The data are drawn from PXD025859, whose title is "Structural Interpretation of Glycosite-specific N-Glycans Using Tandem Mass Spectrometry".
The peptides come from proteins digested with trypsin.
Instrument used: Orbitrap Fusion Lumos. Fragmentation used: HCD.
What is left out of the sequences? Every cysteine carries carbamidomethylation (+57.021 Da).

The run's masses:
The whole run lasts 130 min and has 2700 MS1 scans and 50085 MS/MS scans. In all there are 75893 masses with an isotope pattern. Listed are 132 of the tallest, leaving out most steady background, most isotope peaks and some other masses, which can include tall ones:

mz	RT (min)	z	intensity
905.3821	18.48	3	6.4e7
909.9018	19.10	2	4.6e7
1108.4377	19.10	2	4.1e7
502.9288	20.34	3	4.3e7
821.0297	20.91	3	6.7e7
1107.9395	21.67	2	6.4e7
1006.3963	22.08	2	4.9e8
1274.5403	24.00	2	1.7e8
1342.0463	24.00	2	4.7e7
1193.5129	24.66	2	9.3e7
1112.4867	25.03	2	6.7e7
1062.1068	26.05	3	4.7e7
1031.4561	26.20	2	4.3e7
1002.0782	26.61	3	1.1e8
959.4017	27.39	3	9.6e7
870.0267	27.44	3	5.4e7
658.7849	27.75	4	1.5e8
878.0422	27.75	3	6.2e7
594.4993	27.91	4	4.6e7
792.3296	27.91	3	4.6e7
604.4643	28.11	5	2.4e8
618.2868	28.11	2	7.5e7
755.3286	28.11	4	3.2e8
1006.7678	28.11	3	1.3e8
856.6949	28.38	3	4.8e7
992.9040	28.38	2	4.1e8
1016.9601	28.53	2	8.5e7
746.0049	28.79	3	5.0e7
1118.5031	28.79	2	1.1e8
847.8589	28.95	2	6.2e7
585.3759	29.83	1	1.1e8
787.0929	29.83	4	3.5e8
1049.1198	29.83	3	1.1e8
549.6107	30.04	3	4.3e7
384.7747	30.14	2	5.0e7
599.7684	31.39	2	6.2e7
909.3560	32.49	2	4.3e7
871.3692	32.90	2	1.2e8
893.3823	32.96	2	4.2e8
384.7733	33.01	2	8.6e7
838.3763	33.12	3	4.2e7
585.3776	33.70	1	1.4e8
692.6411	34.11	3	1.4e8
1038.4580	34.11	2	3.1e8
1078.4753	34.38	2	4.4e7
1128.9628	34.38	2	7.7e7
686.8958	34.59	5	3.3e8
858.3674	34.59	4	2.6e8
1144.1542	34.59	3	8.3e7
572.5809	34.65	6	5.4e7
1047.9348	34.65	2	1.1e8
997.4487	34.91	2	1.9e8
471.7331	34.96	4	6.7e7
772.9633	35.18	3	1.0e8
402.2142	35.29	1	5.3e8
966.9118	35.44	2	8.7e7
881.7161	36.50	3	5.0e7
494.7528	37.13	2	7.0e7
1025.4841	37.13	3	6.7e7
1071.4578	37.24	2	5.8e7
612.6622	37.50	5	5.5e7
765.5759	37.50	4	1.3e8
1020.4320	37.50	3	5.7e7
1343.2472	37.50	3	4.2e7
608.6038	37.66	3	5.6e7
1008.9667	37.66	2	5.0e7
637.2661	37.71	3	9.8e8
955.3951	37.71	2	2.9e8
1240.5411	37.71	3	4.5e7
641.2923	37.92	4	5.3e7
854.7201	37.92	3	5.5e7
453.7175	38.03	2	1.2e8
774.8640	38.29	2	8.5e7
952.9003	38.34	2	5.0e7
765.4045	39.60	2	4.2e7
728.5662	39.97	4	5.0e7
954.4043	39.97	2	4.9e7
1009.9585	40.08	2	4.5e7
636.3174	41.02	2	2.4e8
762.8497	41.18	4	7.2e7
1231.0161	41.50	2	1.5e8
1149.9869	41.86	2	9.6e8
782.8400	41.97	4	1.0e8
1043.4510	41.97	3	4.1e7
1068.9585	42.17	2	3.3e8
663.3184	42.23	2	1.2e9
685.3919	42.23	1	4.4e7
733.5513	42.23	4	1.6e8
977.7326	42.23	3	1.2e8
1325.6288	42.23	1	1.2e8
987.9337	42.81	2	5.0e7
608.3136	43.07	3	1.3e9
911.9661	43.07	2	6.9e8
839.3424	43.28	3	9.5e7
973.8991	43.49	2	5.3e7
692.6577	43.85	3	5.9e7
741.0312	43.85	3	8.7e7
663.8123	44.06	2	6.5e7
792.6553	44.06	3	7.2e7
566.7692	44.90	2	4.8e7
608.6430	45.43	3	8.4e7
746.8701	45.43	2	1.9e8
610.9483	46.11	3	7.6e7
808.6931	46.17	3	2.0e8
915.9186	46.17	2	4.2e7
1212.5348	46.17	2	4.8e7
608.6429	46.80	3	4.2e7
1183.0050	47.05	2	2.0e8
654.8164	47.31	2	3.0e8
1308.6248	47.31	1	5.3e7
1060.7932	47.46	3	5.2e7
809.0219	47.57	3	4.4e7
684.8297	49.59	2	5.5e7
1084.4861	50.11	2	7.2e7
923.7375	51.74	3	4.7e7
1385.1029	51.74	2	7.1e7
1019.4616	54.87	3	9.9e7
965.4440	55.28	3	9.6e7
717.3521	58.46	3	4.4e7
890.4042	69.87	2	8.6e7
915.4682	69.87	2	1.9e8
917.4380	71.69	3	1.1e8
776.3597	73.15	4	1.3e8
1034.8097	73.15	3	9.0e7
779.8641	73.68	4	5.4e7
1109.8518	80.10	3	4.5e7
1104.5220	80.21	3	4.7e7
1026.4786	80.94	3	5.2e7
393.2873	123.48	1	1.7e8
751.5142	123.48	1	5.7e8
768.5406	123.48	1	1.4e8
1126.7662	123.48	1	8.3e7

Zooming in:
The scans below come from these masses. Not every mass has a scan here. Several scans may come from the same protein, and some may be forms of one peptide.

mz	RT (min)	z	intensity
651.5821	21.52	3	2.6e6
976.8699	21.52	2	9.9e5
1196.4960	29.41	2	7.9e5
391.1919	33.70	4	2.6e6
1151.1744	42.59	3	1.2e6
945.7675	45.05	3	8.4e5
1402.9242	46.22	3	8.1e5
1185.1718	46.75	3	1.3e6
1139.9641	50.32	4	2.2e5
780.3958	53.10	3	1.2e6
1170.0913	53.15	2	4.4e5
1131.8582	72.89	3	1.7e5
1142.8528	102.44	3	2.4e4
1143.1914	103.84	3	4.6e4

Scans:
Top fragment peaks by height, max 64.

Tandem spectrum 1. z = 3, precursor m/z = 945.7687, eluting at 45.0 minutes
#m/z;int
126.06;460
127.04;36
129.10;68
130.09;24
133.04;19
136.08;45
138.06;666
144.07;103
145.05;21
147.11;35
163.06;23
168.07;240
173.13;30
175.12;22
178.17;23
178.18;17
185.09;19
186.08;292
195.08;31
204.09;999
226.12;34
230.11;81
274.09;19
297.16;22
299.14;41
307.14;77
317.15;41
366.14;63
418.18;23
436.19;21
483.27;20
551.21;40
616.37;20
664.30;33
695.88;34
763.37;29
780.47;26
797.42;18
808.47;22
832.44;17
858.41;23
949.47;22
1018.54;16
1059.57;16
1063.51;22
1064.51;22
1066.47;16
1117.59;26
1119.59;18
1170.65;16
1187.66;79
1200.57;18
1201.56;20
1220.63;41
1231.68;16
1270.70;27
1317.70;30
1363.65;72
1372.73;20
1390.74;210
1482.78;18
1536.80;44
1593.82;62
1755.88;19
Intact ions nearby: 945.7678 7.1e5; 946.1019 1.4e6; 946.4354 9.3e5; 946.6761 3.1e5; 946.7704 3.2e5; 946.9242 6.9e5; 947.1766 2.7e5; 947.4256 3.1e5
Peak assignments: 147.11 = y1 | 616.37 = y6 | 832.44 = y8 | 1059.57 = y10 | 129.10 = y1-18 | 130.09 = y1-17 | 226.12 = b2-17 | 138.06 = oxonium HexNAc fragment | 144.07 = oxonium HexNAc fragment | 168.07 = oxonium HexNAc-2H2O | 186.08 = oxonium HexNAc-H2O | 204.09 = oxonium HexNAc | 366.14 = oxonium HexHexNAc | 695.88 = Y1^2 | 797.42 = Y2^2 | 1187.66 = Y0 | 1390.74 = Y1 | 1536.80 = Y1+Fuc | 1593.82 = Y2 | 1755.88 = Y3
Best match: KN[Glycan:HexNAc5Hex3Fuc1]ITDLVEGAK
Certainty: strong, 90%

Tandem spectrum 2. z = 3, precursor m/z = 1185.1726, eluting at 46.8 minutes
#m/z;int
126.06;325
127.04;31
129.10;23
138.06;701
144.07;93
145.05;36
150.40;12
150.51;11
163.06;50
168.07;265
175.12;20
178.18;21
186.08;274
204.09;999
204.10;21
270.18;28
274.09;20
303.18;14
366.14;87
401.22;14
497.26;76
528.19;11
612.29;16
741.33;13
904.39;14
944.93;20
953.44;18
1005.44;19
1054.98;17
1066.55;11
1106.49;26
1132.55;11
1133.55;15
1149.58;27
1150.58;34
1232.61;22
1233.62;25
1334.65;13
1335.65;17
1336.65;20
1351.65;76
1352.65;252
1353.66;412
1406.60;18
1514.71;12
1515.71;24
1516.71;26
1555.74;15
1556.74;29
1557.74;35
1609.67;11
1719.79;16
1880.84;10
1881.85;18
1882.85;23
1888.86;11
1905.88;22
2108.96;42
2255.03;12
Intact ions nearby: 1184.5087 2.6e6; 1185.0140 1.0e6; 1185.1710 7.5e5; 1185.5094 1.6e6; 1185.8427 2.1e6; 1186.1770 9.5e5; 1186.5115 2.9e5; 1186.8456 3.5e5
Peak assignments: 175.12 = y1 | 303.18 = y3 | 497.26 = y5 | 612.29 = y6 | 741.33 = y7 | 904.39 = y8 | 1005.44 = y9 | 1106.49 = y10 | 1406.60 = y13 | 270.18 = b3 | 401.22 = b4 | 129.10 = a2 | 138.06 = oxonium HexNAc fragment | 144.07 = oxonium HexNAc fragment | 168.07 = oxonium HexNAc-2H2O | 186.08 = oxonium HexNAc-H2O | 204.09 = oxonium HexNAc | 366.14 = oxonium HexHexNAc | 528.19 = oxonium Hex2HexNAc | 953.44 = Y0^2 | 1054.98 = Y1^2 | 1905.88 = Y0 | 2108.96 = Y1 | 2255.03 = Y1+Fuc
Best match: GVLMVGN[Glycan:HexNAc5Hex3Fuc1]ETTYEDGHGAR
Certainty: strong, 90%

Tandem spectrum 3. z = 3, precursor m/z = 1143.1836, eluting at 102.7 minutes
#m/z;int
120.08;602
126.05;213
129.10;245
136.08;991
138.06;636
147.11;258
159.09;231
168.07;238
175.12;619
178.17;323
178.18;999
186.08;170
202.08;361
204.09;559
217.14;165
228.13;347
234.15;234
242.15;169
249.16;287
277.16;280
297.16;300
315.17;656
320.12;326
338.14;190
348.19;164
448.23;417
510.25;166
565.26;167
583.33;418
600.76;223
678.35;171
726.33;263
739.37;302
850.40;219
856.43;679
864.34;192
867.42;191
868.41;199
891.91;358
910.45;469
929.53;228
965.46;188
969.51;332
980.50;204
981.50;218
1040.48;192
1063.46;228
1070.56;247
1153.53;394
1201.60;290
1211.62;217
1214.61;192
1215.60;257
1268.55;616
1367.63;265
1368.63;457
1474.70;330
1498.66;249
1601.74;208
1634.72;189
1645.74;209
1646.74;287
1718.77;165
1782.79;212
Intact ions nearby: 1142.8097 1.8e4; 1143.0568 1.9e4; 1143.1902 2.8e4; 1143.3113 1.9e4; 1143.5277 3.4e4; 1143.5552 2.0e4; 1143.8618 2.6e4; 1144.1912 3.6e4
Peak assignments: 175.12 = y1 | 583.33 = y5 | 856.43 = y8 | 969.51 = y9 | 1070.56 = y10 | 1201.60 = y11 | 1474.70 = y14 | 1634.72 = y15 | 1063.46 = y19^2 | 1645.74 = y31^2 | 1646.74 = b16 | 120.08 = Imm-F
Best match: HGHLN[Deamidated]VVGMVGSIDNDFCGTDMTIGTDSALHR
Certainty: weak, 45%
Other candidates: HGHLNVVGMVGSIDN[Deamidated]DFCGTDMTIGTDSALHR, very weak, 30%
These differ only in where the modification sits.

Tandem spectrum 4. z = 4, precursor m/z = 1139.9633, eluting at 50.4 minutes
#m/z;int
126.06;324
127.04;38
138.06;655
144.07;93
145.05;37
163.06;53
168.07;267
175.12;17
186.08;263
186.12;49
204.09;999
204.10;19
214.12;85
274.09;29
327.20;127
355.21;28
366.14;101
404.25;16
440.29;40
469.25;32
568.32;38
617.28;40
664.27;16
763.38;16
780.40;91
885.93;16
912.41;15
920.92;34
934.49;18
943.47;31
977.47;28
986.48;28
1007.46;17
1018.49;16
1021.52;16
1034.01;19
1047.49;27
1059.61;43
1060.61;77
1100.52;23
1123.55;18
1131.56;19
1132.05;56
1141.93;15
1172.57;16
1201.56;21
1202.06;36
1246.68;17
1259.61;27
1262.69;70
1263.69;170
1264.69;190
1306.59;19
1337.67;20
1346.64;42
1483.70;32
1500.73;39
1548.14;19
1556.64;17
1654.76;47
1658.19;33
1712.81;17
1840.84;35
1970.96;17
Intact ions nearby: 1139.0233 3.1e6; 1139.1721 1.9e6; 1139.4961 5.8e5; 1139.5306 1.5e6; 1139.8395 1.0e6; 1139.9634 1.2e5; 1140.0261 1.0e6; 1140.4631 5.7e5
Peak assignments: no ion series assigned
Best match: no confident match

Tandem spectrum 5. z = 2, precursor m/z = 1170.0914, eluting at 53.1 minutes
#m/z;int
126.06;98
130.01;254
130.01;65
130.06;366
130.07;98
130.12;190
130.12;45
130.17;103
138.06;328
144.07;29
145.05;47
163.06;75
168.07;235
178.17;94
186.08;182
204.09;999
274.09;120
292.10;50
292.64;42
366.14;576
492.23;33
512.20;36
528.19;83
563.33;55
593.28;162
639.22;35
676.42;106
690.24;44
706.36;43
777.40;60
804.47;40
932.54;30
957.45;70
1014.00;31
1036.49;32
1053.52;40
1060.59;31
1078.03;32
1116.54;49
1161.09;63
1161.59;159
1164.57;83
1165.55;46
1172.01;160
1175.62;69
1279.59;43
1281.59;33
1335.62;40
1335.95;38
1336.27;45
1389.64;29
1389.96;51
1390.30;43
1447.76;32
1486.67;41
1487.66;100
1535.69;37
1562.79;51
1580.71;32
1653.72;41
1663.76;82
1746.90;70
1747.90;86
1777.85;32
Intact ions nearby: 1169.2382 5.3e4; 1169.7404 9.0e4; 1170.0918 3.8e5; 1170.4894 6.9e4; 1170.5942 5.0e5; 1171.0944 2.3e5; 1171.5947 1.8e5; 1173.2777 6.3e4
Peak assignments: 492.23 = y4 | 593.28 = y5 | 706.36 = y6 | 777.40 = y7 | 1036.49 = y9 | 1164.57 = y10 | 1279.59 = y11 | 1535.69 = y13 | 1663.76 = y14 | 957.45 = y16^2 | 1014.00 = y17^2 | 1078.03 = y18^2 | 563.33 = b5 | 676.42 = b6 | 804.47 = b7 | 932.54 = b8 | 1060.59 = b9 | 1175.62 = b10 | 1562.79 = b13 | 1746.90 = b15 | 1053.52 = b18^2 | 1389.64 = y12-18 | 1161.09 = prec-18^2 | 1161.59 = prec-17^2 | 1747.90 = b15+i
Best match: LAQIHIQQQDQCVAITEESK
Certainty: very strong, 99%

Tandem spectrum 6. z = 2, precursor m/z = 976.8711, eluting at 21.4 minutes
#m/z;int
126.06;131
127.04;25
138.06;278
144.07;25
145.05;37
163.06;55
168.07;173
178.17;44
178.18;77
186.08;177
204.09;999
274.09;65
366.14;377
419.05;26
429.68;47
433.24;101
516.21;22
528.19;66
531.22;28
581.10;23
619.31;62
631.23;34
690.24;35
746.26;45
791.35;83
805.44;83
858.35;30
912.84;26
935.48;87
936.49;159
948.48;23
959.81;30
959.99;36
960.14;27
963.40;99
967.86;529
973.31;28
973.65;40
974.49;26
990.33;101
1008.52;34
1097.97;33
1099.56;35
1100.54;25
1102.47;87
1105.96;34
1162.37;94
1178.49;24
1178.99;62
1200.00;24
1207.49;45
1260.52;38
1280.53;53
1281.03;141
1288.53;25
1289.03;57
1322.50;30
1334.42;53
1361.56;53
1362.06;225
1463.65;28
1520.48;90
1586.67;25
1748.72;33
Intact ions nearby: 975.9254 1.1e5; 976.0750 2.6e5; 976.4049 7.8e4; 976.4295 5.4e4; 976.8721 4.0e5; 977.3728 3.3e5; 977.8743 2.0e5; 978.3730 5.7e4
Peak assignments: 433.24 = y5 | 619.31 = y7 | 791.35 = y9 | 963.40 = y11 | 1322.50 = y14 | 516.21 = b4 | 631.23 = b5 | 746.26 = b6 | 990.33 = b8 | 1162.37 = b10 | 1334.42 = b12 | 1520.48 = b14 | 973.31 = b8-17 | 967.86 = prec-18^2
Best match: ERDDDDEDGDGDADGATGK
Certainty: strong, 90%

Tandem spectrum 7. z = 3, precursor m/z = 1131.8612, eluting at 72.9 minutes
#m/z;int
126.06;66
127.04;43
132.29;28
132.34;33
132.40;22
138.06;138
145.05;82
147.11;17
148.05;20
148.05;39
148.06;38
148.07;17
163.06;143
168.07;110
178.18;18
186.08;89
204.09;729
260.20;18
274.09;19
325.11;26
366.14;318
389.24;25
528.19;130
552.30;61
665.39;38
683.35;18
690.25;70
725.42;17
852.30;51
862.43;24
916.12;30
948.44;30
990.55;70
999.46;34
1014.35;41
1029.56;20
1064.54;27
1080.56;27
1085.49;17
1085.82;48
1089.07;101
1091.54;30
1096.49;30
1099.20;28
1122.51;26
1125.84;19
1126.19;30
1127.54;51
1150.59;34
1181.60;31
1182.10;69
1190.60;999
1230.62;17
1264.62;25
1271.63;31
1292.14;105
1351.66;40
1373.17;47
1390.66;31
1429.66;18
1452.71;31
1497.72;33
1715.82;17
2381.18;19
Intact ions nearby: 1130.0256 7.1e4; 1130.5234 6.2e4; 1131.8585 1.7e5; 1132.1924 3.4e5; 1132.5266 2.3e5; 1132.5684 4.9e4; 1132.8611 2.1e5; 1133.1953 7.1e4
Peak assignments: 147.11 = y1 | 260.20 = y2 | 389.24 = y3 | 552.30 = y4 | 665.39 = y5 | 990.55 = y8 | 1150.59 = y9 | 1264.62 = y10 | 1351.66 = y11 | 1452.71 = y12 | 725.42 = b7 | 138.06 = oxonium HexNAc fragment | 168.07 = oxonium HexNAc-2H2O | 186.08 = oxonium HexNAc-H2O | 204.09 = oxonium HexNAc | 366.14 = oxonium HexHexNAc | 528.19 = oxonium Hex2HexNAc | 1089.07 = Y0^2 | 1190.60 = Y1^2 | 1292.14 = Y2^2 | 1373.17 = Y3^2
Best match: VVLGENLTSNCPEVIYEIK plus an N-glycan near 1216 Da; its composition is open
Certainty: strong, 90%

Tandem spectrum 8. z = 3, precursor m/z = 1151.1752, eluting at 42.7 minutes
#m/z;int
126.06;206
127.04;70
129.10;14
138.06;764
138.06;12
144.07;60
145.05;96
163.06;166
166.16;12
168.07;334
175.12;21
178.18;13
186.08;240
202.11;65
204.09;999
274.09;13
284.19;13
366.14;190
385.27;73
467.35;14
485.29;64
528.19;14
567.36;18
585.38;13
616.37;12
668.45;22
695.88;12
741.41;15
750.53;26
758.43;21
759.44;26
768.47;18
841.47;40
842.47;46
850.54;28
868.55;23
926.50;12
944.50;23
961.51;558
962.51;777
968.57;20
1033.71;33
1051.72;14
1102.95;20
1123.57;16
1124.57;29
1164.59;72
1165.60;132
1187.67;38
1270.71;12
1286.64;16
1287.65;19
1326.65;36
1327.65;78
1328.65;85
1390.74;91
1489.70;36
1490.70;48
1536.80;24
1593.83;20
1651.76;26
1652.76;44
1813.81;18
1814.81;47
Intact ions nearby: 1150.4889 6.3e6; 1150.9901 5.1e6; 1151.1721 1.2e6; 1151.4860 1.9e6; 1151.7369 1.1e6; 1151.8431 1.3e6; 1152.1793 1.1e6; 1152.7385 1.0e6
Peak assignments: no ion series assigned
Best match: no confident match

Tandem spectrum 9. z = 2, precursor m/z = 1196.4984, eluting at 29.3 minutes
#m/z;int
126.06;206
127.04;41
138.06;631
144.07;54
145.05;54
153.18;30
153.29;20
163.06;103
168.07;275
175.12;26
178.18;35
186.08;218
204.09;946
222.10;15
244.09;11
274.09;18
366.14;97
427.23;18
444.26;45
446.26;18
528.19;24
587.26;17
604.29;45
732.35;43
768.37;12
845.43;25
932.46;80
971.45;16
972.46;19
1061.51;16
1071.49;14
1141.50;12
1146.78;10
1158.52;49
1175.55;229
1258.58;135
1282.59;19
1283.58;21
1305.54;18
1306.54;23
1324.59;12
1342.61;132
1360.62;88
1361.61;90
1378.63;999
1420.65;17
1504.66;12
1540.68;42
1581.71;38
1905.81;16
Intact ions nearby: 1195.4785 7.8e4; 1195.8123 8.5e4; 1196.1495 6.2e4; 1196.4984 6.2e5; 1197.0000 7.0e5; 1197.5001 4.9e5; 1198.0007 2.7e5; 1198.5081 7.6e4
Peak assignments: 175.12 = y1 | 444.26 = y4 | 604.29 = y5 | 732.35 = y6 | 845.43 = y7 | 932.46 = y8 | 1061.51 = y9 | 244.09 = b2 | 427.23 = y4-17 | 587.26 = y5-17 | 138.06 = oxonium HexNAc fragment | 144.07 = oxonium HexNAc fragment | 168.07 = oxonium HexNAc-2H2O | 186.08 = oxonium HexNAc-H2O | 204.09 = oxonium HexNAc | 366.14 = oxonium HexHexNAc | 528.19 = oxonium Hex2HexNAc | 1175.55 = Y0 | 1378.63 = Y1 | 1581.71 = Y2 | 1905.81 = Y4
Best match: NESLQCPTAR with an N-glycan of about 1216 Da, composition not settled
Certainty: strong, 90%

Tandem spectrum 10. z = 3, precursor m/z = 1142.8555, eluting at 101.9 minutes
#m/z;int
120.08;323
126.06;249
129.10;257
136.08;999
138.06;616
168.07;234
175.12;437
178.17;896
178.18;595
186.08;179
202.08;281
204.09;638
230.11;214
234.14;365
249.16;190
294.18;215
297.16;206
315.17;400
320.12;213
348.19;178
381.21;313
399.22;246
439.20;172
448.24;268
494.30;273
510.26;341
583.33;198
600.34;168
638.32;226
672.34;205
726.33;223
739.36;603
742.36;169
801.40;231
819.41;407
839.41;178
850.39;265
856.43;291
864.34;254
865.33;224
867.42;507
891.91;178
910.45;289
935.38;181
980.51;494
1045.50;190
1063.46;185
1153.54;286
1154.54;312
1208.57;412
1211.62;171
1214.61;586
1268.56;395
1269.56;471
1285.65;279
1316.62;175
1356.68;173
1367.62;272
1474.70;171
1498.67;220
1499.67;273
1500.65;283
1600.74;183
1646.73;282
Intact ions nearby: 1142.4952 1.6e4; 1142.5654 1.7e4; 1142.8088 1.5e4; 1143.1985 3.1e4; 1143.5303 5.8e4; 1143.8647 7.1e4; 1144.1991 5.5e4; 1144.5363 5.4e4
Peak assignments: 175.12 = y1 | 583.33 = y5 | 856.43 = y8 | 1316.62 = y12 | 1474.70 = y14 | 1063.46 = y19^2 | 839.41 = y8-17 | 120.08 = Imm-F
Best match: HGHLNVVGMVGSIDNDFCGTDMTIGTDSALHR
Certainty: weak, 60%
Another precursor seems to contribute: SPLTICFPEYPGSNTYEDAAAYIQTQFESK, charge 3, m/z 1143.20; its peaks: 234.14 = y2 | 399.22 = b4 | 510.26 = y4 | 638.32 = y5 | 672.34 = b6 | 739.36 = y6 | 819.41 = b7 | 867.42 = y7 | 980.51 = y8 | 1045.50 = b9 | 1208.57 = b10 | 1214.61 = y10 | 1285.65 = y11 | 1356.68 = y12

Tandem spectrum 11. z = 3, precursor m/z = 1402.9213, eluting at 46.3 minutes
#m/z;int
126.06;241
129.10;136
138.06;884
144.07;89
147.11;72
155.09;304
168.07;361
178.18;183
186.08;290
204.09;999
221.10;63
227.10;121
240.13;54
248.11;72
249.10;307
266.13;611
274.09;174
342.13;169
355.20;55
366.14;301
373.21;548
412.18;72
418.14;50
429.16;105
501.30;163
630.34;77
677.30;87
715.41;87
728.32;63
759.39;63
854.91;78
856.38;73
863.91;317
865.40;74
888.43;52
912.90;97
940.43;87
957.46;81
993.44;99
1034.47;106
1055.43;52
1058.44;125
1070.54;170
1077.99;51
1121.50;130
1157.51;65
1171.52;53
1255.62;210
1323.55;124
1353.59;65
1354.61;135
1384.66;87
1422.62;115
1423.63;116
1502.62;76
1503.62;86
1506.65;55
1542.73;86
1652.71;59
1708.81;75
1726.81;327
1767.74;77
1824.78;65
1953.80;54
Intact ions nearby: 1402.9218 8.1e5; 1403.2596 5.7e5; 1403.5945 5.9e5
Peak assignments: 147.11 = y1 | 373.21 = y3 | 501.30 = y4 | 630.34 = y5 | 759.39 = y6 | 888.43 = y7 | 1055.43 = y8 | 1353.59 = y11 | 912.90 = y16^2 | 266.13 = b2 | 677.30 = b6 | 993.44 = b9 | 1121.50 = b10 | 1323.55 = b12 | 1422.62 = b13 | 1652.71 = b15 | 1767.74 = b16 | 1953.80 = b18 | 129.10 = y1-18 | 355.20 = y3-18 | 957.46 = y8-98 | 1070.54 = y9-98 | 1255.62 = y11-98 | 1384.66 = y12-98 | 1542.73 = y14-98 | 1726.81 = y16-98 | 863.91 = y16-98^2 | 1034.47 = y19-98^2 | 1077.99 = y20-98^2 | 248.11 = b2-18 | 249.10 = b2-17 | 1506.65 = b14-17 | 227.10 = PE internal | 342.13 = PED internal | 412.18 = PGQE internal | 429.16 = SPED internal | 1423.63 = b13+i
Best match: HQPGQESTQQSDVTEDGESPEDPSGTEGQLS[Phospho]EEEKPEK at M+1
Certainty: very strong, 99%

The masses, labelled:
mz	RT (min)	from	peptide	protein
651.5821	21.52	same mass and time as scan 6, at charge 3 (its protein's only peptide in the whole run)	ERDDDDEDGDGDADGATGK	Metap2 (rests on one peptide)
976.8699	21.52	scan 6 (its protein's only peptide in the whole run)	ERDDDDEDGDGDADGATGK	Metap2 (rests on one peptide)
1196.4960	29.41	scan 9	NESLQCPTAR carrying about 1216 Da of N-glycan of unsettled composition	Slc44a2
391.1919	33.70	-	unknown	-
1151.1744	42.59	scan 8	unknown	-
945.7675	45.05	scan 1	KN[Glycan:HexNAc5Hex3Fuc1]ITDLVEGAK	Slc44a2
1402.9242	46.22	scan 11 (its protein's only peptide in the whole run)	HQPGQESTQQSDVTEDGESPEDPSGTEGQLS[Phospho]EEEKPEK at M+1	Bscl2 (rests on one peptide)
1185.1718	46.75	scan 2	GVLMVGN[Glycan:HexNAc5Hex3Fuc1]ETTYEDGHGAR	Slc44a2
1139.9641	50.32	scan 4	unknown	-
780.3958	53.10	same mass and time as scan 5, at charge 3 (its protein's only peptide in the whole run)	LAQIHIQQQDQCVAITEESK	Dctn3 (rests on one peptide)
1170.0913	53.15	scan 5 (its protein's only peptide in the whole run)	LAQIHIQQQDQCVAITEESK	Dctn3 (rests on one peptide)
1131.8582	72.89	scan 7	VVLGENLTSNCPEVIYEIK, glycosylated (about 1216 Da of glycan, composition uncertain)	Plxnc1
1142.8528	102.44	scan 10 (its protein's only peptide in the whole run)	HGHLNVVGMVGSIDNDFCGTDMTIGTDSALHR (uncertain)	PFKP, if the peptide is right (rests on one peptide)
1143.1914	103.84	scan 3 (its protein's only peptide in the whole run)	HGHLN[Deamidated]VVGMVGSIDNDFCGTDMTIGTDSALHR (only a guess)	PFKP, if the peptide is right (rests on one peptide)

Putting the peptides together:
- Scans 1, 2 and 9: 3 peptides of Choline transporter-like protein 2 (Slc44a2, Q8BY89). These scans cover residues 181-209 and 417-426 of its 706 residues.